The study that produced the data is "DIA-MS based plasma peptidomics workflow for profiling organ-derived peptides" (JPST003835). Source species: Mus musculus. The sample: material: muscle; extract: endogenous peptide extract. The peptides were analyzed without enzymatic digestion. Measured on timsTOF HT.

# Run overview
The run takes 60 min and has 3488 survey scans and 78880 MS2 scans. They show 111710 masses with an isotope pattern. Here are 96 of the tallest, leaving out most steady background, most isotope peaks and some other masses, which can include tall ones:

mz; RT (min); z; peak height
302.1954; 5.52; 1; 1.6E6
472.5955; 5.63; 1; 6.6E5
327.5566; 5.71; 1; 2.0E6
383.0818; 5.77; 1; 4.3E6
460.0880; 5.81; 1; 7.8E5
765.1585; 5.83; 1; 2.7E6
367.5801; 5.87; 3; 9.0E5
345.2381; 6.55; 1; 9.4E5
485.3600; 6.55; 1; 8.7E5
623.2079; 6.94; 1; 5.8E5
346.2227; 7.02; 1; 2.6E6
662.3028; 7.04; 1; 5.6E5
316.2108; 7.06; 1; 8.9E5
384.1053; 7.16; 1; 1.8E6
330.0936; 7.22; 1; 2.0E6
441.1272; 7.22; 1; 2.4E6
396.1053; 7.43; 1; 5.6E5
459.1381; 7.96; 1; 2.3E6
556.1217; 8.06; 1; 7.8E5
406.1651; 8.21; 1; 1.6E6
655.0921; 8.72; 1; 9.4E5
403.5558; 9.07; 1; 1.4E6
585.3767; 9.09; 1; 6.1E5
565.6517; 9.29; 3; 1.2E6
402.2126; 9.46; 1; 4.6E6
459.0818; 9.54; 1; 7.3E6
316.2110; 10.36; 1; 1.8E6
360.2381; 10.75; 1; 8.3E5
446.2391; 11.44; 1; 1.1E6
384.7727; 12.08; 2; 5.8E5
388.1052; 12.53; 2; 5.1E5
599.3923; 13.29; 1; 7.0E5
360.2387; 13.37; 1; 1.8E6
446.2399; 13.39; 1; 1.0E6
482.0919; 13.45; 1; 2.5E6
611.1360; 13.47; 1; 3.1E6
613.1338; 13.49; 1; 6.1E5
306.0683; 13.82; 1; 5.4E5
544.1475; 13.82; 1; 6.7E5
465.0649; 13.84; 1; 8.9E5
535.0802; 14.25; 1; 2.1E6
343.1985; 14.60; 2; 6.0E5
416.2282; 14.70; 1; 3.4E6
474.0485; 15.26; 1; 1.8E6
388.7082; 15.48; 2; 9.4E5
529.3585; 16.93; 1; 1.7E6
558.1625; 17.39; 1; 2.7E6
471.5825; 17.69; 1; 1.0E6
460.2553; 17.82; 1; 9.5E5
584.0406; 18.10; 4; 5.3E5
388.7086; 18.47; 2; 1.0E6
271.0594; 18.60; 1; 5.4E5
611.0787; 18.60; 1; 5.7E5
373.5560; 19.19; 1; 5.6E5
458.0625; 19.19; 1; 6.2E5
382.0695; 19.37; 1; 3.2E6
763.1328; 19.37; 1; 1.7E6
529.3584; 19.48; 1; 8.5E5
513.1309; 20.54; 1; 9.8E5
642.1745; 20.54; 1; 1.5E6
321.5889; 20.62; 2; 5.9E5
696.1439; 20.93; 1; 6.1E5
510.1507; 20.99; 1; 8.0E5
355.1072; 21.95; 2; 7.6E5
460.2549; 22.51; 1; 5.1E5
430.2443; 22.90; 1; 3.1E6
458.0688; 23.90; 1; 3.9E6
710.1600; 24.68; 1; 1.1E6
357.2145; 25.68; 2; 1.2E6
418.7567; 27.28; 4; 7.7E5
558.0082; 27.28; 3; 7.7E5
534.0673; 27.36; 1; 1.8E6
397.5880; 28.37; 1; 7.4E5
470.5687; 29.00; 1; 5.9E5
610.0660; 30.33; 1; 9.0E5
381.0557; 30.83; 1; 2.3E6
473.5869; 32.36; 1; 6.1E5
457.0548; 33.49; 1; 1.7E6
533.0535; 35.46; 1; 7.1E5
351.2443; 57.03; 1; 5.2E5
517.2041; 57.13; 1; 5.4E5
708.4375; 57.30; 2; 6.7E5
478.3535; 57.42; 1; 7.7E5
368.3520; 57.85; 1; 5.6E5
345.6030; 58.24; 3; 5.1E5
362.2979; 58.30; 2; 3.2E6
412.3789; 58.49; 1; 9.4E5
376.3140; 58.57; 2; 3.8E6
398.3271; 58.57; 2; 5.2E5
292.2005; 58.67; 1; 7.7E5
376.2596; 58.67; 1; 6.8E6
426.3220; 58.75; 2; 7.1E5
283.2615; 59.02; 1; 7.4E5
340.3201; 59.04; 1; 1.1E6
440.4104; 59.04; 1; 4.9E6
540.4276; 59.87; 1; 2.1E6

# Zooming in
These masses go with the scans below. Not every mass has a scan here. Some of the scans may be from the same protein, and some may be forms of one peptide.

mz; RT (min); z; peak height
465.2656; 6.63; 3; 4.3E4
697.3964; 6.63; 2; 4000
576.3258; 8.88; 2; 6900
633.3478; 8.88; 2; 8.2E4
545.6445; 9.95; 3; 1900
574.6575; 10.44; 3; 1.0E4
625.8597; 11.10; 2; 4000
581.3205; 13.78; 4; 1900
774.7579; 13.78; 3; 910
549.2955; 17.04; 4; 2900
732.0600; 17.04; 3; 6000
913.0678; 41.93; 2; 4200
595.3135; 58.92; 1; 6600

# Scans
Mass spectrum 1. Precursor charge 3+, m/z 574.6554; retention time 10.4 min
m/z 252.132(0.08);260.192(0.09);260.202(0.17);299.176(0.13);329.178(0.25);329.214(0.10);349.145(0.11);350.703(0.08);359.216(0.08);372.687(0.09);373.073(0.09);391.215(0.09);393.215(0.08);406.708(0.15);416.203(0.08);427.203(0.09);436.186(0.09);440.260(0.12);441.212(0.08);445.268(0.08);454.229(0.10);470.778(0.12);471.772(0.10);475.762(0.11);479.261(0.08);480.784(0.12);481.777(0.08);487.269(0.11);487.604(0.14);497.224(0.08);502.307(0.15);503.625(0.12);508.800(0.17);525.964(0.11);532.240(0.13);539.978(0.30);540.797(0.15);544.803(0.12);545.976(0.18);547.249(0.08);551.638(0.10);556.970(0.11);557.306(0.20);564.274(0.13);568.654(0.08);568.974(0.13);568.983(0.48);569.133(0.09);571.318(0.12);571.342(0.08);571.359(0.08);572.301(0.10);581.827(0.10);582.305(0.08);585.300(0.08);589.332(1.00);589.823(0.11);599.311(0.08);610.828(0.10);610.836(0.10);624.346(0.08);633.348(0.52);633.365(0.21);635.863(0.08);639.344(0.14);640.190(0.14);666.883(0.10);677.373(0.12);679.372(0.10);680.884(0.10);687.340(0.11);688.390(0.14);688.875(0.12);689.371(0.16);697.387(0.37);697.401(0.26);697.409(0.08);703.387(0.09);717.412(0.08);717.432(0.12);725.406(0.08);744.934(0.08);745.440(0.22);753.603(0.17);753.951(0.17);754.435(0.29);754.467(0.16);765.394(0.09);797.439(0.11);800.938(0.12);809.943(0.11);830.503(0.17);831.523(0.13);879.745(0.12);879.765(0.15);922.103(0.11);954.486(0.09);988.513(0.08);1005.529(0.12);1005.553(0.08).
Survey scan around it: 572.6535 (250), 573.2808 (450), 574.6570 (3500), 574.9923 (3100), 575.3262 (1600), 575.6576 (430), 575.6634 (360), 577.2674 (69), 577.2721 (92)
Peak assignments:
* 260.192 = y2
* 445.268 = y4
* 502.307 = y5
* 589.332 = y6
* 717.432 = y7
* 359.216 = y7++
* 830.503 = y8
* 589.823 = y11++
* 633.348 = y12++
* 697.387 = y13++
* 329.178 = b3
* 1005.529 = b9
* 610.836 = b11++
* 639.344 = b12++
* 571.318 = y6-H2O
* 572.301 = y6-NH3
* 350.703 = y7-NH3++
* 470.778 = y9-H2O++
* 624.346 = y12-H2O++
* 688.390 = y13-H2O++
* 688.875 = y13-NH3++
* 744.934 = y14-H2O++
* 689.371 = b6-H2O
* 988.513 = b9-NH3
* 568.654 = precursor-H2O+++
* 568.983 = precursor-NH3+++
* 329.214 = IKS internal
Proposed peptide: SQIKSYGQLKSGGQLK 99%

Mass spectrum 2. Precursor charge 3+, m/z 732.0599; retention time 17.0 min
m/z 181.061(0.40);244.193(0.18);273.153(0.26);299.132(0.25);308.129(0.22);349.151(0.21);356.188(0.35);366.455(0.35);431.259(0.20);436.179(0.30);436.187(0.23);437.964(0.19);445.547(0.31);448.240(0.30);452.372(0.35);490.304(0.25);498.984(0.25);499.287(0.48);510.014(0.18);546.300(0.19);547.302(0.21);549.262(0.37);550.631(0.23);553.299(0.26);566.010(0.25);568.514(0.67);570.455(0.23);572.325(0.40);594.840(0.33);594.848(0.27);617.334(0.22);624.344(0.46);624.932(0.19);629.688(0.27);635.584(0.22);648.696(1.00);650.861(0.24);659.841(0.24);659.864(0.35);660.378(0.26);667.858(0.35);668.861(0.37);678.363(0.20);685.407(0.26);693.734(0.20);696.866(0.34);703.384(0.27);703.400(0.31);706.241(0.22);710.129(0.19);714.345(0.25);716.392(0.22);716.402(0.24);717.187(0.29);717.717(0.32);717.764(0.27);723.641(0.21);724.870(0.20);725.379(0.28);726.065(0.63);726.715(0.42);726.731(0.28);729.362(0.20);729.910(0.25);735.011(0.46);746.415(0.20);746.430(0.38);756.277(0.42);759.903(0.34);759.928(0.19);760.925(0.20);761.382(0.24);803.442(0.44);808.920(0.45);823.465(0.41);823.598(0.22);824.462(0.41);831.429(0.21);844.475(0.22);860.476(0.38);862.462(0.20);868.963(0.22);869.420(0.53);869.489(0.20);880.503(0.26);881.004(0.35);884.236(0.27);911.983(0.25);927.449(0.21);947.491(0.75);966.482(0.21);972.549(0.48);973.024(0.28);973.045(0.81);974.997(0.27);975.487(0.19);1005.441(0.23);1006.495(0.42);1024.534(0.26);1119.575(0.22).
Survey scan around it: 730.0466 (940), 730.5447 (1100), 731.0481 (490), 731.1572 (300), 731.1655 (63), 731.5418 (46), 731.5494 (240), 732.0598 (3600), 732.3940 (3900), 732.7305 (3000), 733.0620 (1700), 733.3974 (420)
Peak assignments:
* 431.259 = y4
* 746.415 = y7
* 803.442 = y8
* 860.476 = y9
* 947.491 = y10
* 594.840 = y12++
* 823.465 = y17++
* 629.688 = y19+++
* 972.549 = y20++
* 648.696 = y20+++
* 308.129 = b3
* 436.179 = b4
* 549.262 = b5
* 1006.495 = b10
* 1119.575 = b11
* 624.344 = b12++
* 667.858 = b13++
* 724.870 = b15++
* 808.920 = b17++
* 974.997 = b20++
* 1024.534 = b21++
* 678.363 = y14-H2O++
* 966.482 = b20-NH3++
* 726.065 = precursor-H2O+++
* 273.153 = KSG internal
* 349.151 = YGQ internal
* 973.045 = y20++ iso1
Proposed peptide: SYGQLKSGGQLKSGGPAFGQVK 99%

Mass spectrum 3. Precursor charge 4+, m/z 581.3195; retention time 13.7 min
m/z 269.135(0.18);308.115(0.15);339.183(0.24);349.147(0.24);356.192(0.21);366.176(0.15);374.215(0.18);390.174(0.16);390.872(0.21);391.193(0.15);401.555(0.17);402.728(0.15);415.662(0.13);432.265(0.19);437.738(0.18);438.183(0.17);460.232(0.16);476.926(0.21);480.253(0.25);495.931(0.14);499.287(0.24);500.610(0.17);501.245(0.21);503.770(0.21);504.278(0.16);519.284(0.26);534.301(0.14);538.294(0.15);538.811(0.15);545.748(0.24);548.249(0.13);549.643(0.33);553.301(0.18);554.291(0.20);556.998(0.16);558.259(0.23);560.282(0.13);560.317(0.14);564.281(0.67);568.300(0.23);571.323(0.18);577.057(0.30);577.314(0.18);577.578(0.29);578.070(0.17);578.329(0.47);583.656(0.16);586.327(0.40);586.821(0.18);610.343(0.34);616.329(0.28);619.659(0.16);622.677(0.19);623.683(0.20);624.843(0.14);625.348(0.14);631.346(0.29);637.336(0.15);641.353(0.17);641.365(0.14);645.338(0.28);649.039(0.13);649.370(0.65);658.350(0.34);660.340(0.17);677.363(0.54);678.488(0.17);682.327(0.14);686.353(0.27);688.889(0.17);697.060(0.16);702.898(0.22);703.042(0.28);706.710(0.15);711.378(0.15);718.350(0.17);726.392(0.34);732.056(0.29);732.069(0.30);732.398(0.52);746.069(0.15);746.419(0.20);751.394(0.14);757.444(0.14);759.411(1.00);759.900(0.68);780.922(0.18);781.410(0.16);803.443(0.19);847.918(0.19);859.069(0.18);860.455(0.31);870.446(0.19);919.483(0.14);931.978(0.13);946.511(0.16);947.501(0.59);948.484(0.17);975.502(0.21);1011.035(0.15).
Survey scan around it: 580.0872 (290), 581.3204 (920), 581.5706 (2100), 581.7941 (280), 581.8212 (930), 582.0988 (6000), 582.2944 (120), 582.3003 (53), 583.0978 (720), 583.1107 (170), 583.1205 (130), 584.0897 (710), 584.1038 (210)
Compared with scan 2, the neutral mass is about 128.09 Da heavier. Shared peaks include scan 2's y7, y8 and y10. Shifted by that mass: that scan's b4 to 564.281 (b5 here), b5 to 677.363 (b6 here).
Peak assignments:
* 578.329 = y5
* 649.370 = y6
* 746.419 = y7
* 803.443 = y8
* 860.455 = y9
* 947.501 = y10
* 538.294 = y11++
* 759.411 = y16++
* 703.042 = y21+++
* 732.056 = y22+++
* 564.281 = b5
* 677.363 = b6
* 339.183 = b6++
* 503.770 = b10++
* 946.511 = b19++
* 631.346 = b19+++
* 586.327 = y12-NH3++
* 660.340 = b6-NH3
* 437.738 = b8-H2O++
* 577.057 = precursor-NH3++++
* 356.192 = GGQL internal
* 501.245 = PAFGQ internal
Proposed peptide: KSYGQLKSGGQLKSGGPAFGQVK 99%

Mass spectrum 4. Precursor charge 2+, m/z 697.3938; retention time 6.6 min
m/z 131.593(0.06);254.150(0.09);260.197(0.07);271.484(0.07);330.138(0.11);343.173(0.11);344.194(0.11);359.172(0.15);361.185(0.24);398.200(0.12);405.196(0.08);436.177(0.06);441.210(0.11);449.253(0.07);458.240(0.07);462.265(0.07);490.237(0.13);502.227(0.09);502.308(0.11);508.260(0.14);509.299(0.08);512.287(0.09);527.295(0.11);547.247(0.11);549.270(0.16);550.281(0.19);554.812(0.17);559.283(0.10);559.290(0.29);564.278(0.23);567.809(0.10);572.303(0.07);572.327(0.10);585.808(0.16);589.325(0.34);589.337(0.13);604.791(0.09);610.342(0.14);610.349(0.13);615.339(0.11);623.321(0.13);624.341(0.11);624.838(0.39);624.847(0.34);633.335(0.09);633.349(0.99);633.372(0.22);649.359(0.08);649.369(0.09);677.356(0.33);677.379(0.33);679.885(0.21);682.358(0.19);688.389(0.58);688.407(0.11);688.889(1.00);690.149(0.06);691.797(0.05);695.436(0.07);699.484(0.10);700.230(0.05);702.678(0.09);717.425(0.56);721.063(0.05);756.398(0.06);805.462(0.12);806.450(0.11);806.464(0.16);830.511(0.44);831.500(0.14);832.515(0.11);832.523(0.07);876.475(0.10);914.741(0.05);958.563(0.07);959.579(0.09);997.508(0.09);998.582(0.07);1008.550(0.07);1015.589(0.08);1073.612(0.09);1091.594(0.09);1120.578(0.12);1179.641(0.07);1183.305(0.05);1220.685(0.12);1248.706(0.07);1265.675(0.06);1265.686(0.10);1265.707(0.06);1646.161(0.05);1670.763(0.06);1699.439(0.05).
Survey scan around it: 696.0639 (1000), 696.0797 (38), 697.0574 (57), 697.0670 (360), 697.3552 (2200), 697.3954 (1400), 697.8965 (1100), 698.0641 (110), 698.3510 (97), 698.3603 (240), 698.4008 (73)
Relative to scan 1, this peptide measures about 328.17 Da lighter. Shared peaks include that scan's y2, y6, y7, y8 and y12++. Moved by the same mass: scan 1's b9 to 677.356 (b6 here).
Peak assignments:
* 260.197 = y2
* 589.325 = y6
* 717.425 = y7
* 830.511 = y8
* 958.563 = y9
* 1015.589 = y10
* 1265.686 = y12
* 633.349 = y12++
* 564.278 = b5
* 677.356 = b6
* 805.462 = b7
* 624.341 = b12++
* 572.303 = y6-NH3
* 624.838 = y12-NH3++
* 361.185 = b3-H2O
* 547.247 = b5-NH3
* 559.283 = b11-NH3++
* 615.339 = b12-H2O++
* 649.369 = a6
* 688.389 = precursor-H2O++
Proposed peptide: KSYGQLKSGGQLK 99%

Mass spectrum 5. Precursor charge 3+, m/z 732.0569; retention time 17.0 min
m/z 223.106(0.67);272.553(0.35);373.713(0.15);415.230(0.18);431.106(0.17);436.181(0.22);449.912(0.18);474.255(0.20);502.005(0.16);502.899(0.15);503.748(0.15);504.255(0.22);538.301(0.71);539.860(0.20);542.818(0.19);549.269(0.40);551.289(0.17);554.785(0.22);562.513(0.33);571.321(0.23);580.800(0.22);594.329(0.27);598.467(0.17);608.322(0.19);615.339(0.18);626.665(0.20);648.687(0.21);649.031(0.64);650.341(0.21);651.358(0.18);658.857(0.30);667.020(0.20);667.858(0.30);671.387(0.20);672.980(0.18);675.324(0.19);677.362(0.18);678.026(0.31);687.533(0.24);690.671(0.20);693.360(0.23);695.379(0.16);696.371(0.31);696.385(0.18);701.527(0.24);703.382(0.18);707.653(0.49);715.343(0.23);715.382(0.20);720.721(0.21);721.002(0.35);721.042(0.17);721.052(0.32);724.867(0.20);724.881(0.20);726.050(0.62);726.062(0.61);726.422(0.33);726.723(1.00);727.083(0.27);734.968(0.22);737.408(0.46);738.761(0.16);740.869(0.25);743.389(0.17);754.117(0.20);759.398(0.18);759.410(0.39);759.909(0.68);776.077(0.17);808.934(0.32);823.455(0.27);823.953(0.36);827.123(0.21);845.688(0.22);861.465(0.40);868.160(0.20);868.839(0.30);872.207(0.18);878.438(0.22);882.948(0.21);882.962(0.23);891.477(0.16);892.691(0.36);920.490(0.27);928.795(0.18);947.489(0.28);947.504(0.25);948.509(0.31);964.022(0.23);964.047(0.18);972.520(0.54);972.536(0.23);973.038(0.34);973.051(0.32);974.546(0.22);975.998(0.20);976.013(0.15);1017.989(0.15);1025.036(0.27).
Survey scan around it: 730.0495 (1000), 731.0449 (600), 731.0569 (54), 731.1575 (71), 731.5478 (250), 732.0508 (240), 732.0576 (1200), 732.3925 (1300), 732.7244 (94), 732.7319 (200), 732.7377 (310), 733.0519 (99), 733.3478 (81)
Same precursor as scan 2 and at about the same time. The peaks in common include scan 2's b4, b5, b13++, b15++, b17++, y10, y17++ and y20++.
Peak assignments:
* 373.713 = y7++
* 947.489 = y10
* 474.255 = y10++
* 538.301 = y11++
* 658.857 = y13++
* 759.410 = y16++
* 823.455 = y17++
* 972.536 = y20++
* 436.181 = b4
* 549.269 = b5
* 677.362 = b6
* 878.438 = b9
* 503.748 = b10++
* 667.858 = b13++
* 696.371 = b14++
* 724.881 = b15++
* 808.934 = b17++
* 964.022 = y20-NH3++
* 551.289 = b11-H2O++
* 615.339 = b12-H2O++
* 223.106 = a2
* 726.050 = precursor-H2O+++
* 759.909 = y16++ iso1
* 823.953 = y17++ iso1
* 973.038 = y20++ iso1
Proposed peptide: SYGQLKSGGQLKSGGPAFGQVK 99%

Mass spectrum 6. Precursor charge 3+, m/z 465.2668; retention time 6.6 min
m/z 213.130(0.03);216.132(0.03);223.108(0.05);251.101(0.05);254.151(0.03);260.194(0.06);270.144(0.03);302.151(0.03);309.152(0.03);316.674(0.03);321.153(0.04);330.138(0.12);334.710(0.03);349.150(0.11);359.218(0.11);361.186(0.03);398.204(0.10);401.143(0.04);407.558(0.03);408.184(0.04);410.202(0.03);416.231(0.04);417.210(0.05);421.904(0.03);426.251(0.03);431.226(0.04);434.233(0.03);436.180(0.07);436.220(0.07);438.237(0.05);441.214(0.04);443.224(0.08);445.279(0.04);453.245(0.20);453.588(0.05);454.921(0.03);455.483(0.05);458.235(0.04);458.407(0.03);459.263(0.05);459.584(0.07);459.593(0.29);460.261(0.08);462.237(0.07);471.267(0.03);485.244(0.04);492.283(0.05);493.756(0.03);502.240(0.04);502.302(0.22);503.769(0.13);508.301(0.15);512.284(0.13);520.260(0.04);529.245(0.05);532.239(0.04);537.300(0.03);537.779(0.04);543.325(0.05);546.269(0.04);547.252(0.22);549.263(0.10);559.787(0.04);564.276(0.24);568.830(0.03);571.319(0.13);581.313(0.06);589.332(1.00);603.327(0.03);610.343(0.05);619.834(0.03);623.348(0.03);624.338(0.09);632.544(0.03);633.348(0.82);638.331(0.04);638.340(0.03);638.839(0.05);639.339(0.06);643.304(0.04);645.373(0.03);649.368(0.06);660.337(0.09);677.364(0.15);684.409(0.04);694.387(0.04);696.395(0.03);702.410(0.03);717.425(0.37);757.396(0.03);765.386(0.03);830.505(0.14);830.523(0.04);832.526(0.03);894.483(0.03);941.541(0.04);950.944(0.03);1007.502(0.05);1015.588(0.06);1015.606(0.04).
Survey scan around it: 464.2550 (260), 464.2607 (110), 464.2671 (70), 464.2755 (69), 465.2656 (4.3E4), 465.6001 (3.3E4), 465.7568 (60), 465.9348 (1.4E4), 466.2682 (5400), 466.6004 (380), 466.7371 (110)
The same neutral mass as scan 4, in a different charge state and at about the same time. The peaks in common include scan 4's b6, b12++, y2, y6, y7, y8, y10 and y12++.
Peak assignments:
* 260.194 = y2
* 445.279 = y4
* 502.302 = y5
* 589.332 = y6
* 717.425 = y7
* 359.218 = y7++
* 830.505 = y8
* 1015.588 = y10
* 508.301 = y10++
* 633.348 = y12++
* 216.132 = b2
* 436.220 = b4
* 564.276 = b5
* 677.364 = b6
* 503.769 = b10++
* 624.338 = b12++
* 571.319 = y6-H2O
* 941.541 = y9-NH3
* 471.267 = y9-NH3++
* 581.313 = y11-NH3++
* 361.186 = b3-H2O
* 546.269 = b5-H2O
* 547.252 = b5-NH3
* 660.337 = b6-NH3
* 438.237 = b8-NH3++
* 649.368 = a6
* 459.263 = precursor-H2O+++
* 459.593 = precursor-NH3+++
* 223.108 = SY-CO internal
* 251.101 = SY internal
* 349.150 = YGQ internal
* 436.180 = SYGQ internal
* 462.237 = YGQL internal
Proposed peptide: KSYGQLKSGGQLK 99%

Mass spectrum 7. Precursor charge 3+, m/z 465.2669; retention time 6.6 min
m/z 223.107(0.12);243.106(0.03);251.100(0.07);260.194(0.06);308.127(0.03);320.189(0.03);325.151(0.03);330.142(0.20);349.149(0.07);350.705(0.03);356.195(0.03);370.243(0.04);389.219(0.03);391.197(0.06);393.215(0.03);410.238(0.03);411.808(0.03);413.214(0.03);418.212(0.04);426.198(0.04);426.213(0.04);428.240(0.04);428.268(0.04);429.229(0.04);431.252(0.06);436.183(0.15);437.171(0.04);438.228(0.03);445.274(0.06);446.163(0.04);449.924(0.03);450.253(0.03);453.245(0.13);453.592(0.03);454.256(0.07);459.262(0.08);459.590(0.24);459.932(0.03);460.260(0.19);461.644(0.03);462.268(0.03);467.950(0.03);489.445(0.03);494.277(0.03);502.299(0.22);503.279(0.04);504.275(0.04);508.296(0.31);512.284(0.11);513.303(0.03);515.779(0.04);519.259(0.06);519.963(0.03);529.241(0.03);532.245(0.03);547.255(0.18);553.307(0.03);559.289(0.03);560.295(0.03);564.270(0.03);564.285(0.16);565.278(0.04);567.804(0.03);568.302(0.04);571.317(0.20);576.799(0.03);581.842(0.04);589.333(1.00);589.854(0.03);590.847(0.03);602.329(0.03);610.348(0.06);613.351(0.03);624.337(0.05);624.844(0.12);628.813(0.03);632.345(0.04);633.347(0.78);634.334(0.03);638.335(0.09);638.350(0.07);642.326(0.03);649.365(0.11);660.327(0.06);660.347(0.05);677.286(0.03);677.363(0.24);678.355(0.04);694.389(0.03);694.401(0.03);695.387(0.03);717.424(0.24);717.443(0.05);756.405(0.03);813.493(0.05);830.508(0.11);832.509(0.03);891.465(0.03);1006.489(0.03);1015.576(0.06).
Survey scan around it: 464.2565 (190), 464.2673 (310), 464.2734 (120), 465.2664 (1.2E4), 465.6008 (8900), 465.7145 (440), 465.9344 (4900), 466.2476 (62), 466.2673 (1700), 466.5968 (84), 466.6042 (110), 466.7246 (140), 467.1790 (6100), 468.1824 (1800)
The same precursor as scan 6 and at about the same time. Shared peaks include scan 6's y4, y5, y6, y7, y8, y10, y10++ and y12++.
Peak assignments:
* 260.194 = y2
* 445.274 = y4
* 502.299 = y5
* 589.333 = y6
* 717.424 = y7
* 830.508 = y8
* 1015.576 = y10
* 508.296 = y10++
* 633.347 = y12++
* 564.270 = b5
* 677.363 = b6
* 567.804 = b11++
* 624.337 = b12++
* 370.243 = y3-H2O
* 571.317 = y6-H2O
* 350.705 = y7-NH3++
* 813.493 = y8-NH3
* 624.844 = y12-NH3++
* 418.212 = b4-H2O
* 547.255 = b5-NH3
* 660.327 = b6-NH3
* 438.228 = b8-NH3++
* 559.289 = b11-NH3++
* 649.365 = a6
* 459.262 = precursor-H2O+++
* 459.590 = precursor-NH3+++
* 223.107 = SY-CO internal
* 251.100 = SY internal
* 330.142 = SGGQ internal
* 349.149 = YGQ internal
* 436.183 = SYGQ internal
* 568.302 = b11++ iso1
Proposed peptide: KSYGQLKSGGQLK 99%

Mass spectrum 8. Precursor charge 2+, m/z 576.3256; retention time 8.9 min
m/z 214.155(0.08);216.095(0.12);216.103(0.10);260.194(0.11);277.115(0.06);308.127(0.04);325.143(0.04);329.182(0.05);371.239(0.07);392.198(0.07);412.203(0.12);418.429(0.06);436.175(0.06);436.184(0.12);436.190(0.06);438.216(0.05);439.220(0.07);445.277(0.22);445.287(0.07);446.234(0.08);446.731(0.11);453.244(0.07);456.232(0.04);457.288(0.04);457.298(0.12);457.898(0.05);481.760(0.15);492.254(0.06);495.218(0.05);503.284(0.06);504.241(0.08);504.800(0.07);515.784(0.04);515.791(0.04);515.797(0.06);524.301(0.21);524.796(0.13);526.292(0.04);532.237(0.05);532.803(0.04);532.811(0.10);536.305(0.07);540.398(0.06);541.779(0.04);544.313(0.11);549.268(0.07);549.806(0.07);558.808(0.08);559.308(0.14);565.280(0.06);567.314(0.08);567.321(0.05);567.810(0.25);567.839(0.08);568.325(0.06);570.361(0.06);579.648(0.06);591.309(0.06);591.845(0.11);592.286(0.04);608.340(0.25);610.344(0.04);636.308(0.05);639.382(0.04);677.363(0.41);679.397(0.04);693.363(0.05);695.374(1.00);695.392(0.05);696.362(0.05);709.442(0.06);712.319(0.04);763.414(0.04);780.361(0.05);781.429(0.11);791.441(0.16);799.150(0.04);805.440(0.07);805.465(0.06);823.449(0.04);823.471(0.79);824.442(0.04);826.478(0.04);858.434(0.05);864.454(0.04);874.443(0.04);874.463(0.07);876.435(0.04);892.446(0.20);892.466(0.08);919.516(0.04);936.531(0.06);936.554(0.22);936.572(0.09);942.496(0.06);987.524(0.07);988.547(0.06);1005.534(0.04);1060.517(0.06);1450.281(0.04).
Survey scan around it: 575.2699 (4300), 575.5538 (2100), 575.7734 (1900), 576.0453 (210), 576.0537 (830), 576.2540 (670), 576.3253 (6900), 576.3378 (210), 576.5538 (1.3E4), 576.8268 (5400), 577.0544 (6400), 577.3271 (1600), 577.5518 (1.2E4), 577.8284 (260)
Compared with scan 1, this peptide measures about 570.31 Da lighter. The peaks in common include scan 1's b3, b9, y2 and y4.
Peak assignments:
* 260.194 = y2
* 445.277 = y4
* 608.340 = y5
* 695.374 = y6
* 823.471 = y7
* 936.554 = y8
* 532.811 = y9++
* 216.095 = b2
* 329.182 = b3
* 544.313 = b5
* 892.446 = b8
* 446.731 = b8++
* 1005.534 = b9
* 591.309 = y5-NH3
* 677.363 = y6-H2O
* 805.465 = y7-H2O
* 919.516 = y8-NH3
* 524.301 = y9-NH3++
* 526.292 = b5-H2O
* 874.443 = b8-H2O
* 438.216 = b8-NH3++
* 987.524 = b9-H2O
* 864.454 = a8
* 567.321 = precursor-H2O++
* 567.810 = precursor-NH3++
* 308.127 = SYG internal
* 436.184 = SYGQ internal
Proposed peptide: SQIKSYGQLK 99%

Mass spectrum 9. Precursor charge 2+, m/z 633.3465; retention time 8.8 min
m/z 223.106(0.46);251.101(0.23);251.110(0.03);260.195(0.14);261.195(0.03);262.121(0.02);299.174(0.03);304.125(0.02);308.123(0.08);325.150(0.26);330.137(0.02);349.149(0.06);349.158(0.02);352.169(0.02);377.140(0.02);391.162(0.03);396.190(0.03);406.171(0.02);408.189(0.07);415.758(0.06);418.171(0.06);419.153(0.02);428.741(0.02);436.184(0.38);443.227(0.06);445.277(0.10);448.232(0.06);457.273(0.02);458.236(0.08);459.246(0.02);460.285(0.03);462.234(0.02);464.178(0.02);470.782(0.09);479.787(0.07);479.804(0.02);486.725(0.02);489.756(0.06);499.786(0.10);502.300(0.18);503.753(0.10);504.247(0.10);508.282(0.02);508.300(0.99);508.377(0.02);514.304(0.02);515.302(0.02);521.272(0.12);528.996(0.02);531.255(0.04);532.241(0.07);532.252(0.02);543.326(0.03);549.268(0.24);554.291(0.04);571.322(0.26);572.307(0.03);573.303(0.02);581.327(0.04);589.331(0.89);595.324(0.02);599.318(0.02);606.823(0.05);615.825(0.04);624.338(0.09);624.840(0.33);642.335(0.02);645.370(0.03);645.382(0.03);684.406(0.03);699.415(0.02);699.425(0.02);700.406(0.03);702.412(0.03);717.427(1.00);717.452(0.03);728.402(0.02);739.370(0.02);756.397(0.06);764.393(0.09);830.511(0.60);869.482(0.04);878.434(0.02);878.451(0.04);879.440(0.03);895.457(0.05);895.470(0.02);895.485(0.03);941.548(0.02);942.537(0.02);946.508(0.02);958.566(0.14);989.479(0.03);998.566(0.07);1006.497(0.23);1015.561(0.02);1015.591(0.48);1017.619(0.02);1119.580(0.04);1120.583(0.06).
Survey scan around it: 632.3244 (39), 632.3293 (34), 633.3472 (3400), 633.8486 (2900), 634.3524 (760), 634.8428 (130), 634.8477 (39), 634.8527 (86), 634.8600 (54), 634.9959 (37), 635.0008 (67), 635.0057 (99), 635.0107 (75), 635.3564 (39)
Relative to scan 4, this peptide measures about 128.09 Da lighter. Recurring here: that scan's y2, y6, y7, y8, y9 and y10. Shifted by that mass: that scan's b5 to 436.184 (b4 here), b6 to 549.268 (b5 here).
Peak assignments:
* 260.195 = y2
* 445.277 = y4
* 502.300 = y5
* 589.331 = y6
* 717.427 = y7
* 830.511 = y8
* 415.758 = y8++
* 958.566 = y9
* 479.787 = y9++
* 1015.591 = y10
* 508.300 = y10++
* 251.101 = b2
* 308.123 = b3
* 436.184 = b4
* 549.268 = b5
* 764.393 = b7
* 878.434 = b9
* 1006.497 = b10
* 503.753 = b10++
* 1119.580 = b11
* 571.322 = y6-H2O
* 572.307 = y6-NH3
* 699.415 = y7-H2O
* 700.406 = y7-NH3
* 941.548 = y9-NH3
* 470.782 = y9-H2O++
* 998.566 = y10-NH3
* 499.786 = y10-NH3++
* 418.171 = b4-H2O
* 419.153 = b4-NH3
* 531.255 = b5-H2O
* 532.241 = b5-NH3
* 989.479 = b10-NH3
* 223.106 = a2
* 408.189 = a4
* 521.272 = a5
* 624.338 = precursor-H2O++
* 624.840 = precursor-NH3++
* 299.174 = GQL internal
* 349.149 = YGQ internal
* 462.234 = YGQL internal
Proposed peptide: SYGQLKSGGQLK 99%

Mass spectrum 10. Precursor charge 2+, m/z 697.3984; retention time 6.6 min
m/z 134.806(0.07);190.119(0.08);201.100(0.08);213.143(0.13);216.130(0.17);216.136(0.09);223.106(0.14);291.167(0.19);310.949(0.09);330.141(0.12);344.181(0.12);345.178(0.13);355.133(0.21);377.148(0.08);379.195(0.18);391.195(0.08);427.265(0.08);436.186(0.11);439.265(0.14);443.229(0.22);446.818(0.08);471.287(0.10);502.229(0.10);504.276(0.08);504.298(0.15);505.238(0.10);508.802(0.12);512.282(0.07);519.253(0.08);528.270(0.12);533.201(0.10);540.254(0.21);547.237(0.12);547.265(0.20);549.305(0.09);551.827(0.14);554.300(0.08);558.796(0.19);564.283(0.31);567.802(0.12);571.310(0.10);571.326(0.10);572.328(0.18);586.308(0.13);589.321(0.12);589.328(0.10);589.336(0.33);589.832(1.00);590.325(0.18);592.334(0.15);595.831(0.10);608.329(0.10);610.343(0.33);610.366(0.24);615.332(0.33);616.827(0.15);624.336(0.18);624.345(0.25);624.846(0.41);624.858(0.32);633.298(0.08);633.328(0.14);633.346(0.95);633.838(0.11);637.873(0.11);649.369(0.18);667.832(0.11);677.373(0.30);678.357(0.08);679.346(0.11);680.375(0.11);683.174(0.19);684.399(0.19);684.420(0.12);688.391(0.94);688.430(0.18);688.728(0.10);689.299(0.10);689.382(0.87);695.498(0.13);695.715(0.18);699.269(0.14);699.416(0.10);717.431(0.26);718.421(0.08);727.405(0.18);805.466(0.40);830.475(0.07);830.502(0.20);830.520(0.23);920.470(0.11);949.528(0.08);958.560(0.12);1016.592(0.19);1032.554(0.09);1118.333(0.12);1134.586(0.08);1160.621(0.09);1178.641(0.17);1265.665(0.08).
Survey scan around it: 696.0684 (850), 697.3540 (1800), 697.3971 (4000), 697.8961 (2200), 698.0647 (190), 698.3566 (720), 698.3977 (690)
The same neutral mass as scan 7, at another charge and at about the same time. Recurring here: that scan's b5, b6, b11++, b12++, y6, y7, y8 and y12++.
Peak assignments:
* 589.328 = y6
* 717.431 = y7
* 830.502 = y8
* 958.560 = y9
* 1178.641 = y11
* 589.832 = y11++
* 1265.665 = y12
* 633.346 = y12++
* 216.136 = b2
* 379.195 = b3
* 564.283 = b5
* 677.373 = b6
* 805.466 = b7
* 949.528 = b9
* 1134.586 = b11
* 567.802 = b11++
* 624.336 = b12++
* 427.265 = y4-H2O
* 571.326 = y6-H2O
* 699.416 = y7-H2O
* 1160.621 = y11-H2O
* 558.796 = b11-H2O++
* 615.332 = b12-H2O++
* 649.369 = a6
* 688.391 = precursor-H2O++
* 330.141 = SGGQ internal
* 436.186 = SYGQ internal
Proposed peptide: KSYGQLKSGGQLK 99%

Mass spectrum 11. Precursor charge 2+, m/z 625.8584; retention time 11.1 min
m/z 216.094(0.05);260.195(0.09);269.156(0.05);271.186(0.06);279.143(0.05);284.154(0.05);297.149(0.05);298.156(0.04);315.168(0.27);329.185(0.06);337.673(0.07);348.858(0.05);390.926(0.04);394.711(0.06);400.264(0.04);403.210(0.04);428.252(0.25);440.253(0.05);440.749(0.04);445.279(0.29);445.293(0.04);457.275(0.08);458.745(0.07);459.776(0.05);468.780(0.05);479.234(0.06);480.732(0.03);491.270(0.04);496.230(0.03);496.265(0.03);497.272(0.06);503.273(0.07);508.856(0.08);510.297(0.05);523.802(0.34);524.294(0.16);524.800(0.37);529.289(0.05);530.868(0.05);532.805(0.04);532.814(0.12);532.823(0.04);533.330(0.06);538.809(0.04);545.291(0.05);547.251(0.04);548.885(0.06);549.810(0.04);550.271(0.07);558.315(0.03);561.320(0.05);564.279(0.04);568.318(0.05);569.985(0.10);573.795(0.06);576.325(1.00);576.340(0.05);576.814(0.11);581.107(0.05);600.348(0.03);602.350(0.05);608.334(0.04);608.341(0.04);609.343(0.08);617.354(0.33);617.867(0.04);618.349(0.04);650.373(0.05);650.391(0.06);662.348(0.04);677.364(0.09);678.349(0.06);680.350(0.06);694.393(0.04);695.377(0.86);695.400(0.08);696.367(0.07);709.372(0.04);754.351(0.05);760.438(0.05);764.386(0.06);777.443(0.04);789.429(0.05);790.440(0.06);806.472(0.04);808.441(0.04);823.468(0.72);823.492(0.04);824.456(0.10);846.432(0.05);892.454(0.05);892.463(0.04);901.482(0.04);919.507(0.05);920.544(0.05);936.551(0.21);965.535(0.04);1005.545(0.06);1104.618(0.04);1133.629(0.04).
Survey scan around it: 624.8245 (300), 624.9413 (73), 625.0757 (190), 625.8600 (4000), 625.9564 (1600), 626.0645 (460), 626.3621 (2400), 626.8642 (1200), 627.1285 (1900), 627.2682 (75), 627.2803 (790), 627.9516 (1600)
Compared with scan 8, this peptide measures about 99.07 Da heavier. Shared peaks include scan 8's y2, y4, y5, y6, y7, y8 and y9++. Moved by the same mass, divided by the ion's charge: scan 8's b2 to 315.168 (b3 here), b3 to 428.252 (b4 here), b8++ to 496.265 (b9++ here), b9 to 1104.618 (b10 here).
Peak assignments:
* 260.195 = y2
* 445.279 = y4
* 608.341 = y5
* 695.377 = y6
* 823.468 = y7
* 936.551 = y8
* 468.780 = y8++
* 532.805 = y9++
* 576.325 = y10++
* 315.168 = b3
* 428.252 = b4
* 496.265 = b9++
* 1104.618 = b10
* 677.364 = y6-H2O
* 678.349 = y6-NH3
* 459.776 = y8-H2O++
* 523.802 = y9-H2O++
* 524.294 = y9-NH3++
* 1133.629 = y10-H2O
* 789.429 = b7-NH3
* 846.432 = b8-NH3
* 617.354 = precursor-NH3++
* 329.185 = SQI internal
* 457.275 = SQIK internal
Proposed peptide: VSQIKSYGQLK 99%

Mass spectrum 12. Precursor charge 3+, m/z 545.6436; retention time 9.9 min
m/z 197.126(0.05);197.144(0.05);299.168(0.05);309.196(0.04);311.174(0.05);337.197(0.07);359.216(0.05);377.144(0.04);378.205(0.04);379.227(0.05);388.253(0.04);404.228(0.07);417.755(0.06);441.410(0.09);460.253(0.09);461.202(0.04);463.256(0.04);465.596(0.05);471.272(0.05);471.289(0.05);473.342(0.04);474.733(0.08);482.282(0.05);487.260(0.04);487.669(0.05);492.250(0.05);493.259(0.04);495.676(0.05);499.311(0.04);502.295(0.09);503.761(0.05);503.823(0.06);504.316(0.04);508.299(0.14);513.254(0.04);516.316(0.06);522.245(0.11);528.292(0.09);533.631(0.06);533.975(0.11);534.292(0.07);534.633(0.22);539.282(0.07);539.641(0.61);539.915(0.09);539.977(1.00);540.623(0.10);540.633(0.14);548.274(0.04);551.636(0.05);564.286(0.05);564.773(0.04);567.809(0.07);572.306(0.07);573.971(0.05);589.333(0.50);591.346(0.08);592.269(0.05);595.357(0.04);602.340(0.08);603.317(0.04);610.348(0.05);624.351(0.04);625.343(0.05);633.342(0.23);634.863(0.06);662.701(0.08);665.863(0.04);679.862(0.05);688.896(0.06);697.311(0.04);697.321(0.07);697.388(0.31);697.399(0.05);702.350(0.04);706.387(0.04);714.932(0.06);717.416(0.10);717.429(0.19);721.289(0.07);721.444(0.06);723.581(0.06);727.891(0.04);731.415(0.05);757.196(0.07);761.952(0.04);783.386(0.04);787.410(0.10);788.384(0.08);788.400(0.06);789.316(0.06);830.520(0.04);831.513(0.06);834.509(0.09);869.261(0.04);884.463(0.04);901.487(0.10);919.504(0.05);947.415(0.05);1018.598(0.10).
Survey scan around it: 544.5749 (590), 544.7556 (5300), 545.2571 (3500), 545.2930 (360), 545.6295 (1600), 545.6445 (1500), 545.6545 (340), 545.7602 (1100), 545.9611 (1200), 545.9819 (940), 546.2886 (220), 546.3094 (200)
Against scan 1, this peptide measures about 87.04 Da lighter. Recurring here: scan 1's y5, y6, y7, y7++, y8, y12++ and y13++.
Peak assignments:
* 388.253 = y3
* 502.295 = y5
* 589.333 = y6
* 717.429 = y7
* 359.216 = y7++
* 830.520 = y8
* 508.299 = y10++
* 633.342 = y12++
* 697.399 = y13++
* 624.351 = b12++
* 572.306 = y6-NH3
* 471.272 = y9-NH3++
* 602.340 = b5-H2O
* 603.317 = b5-NH3
* 787.410 = b7-H2O
* 788.400 = b7-NH3
* 901.487 = b8-NH3
* 679.862 = b13-NH3++
* 539.641 = precursor-H2O+++
* 539.977 = precursor-NH3+++
Proposed peptide: QIKSYGQLKSGGQLK 99%

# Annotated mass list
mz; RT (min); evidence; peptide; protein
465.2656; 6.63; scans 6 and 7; KSYGQLKSGGQLK; Semg1
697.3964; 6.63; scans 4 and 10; KSYGQLKSGGQLK; Semg1
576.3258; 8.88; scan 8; SQIKSYGQLK; Semg1
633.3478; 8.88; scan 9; SYGQLKSGGQLK; Semg1
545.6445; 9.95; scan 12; QIKSYGQLKSGGQLK; Semg1
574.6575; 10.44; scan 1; SQIKSYGQLKSGGQLK; Semg1
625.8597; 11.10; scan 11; VSQIKSYGQLK; Semg1
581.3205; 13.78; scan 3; KSYGQLKSGGQLKSGGPAFGQVK; Semg1
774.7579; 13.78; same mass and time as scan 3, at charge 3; KSYGQLKSGGQLKSGGPAFGQVK; Semg1
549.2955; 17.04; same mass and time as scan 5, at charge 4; SYGQLKSGGQLKSGGPAFGQVK; Semg1
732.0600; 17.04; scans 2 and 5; SYGQLKSGGQLKSGGPAFGQVK; Semg1
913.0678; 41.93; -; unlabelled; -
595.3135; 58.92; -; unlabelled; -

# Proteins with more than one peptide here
- Scans 1, 2, 3, 4, 5, 6, 7, 8, 9, 10, 11 and 12: 8 peptides of Svs2 protein (Semg1, Q3B802). These scans cover residues 138-164 of its 409 residues.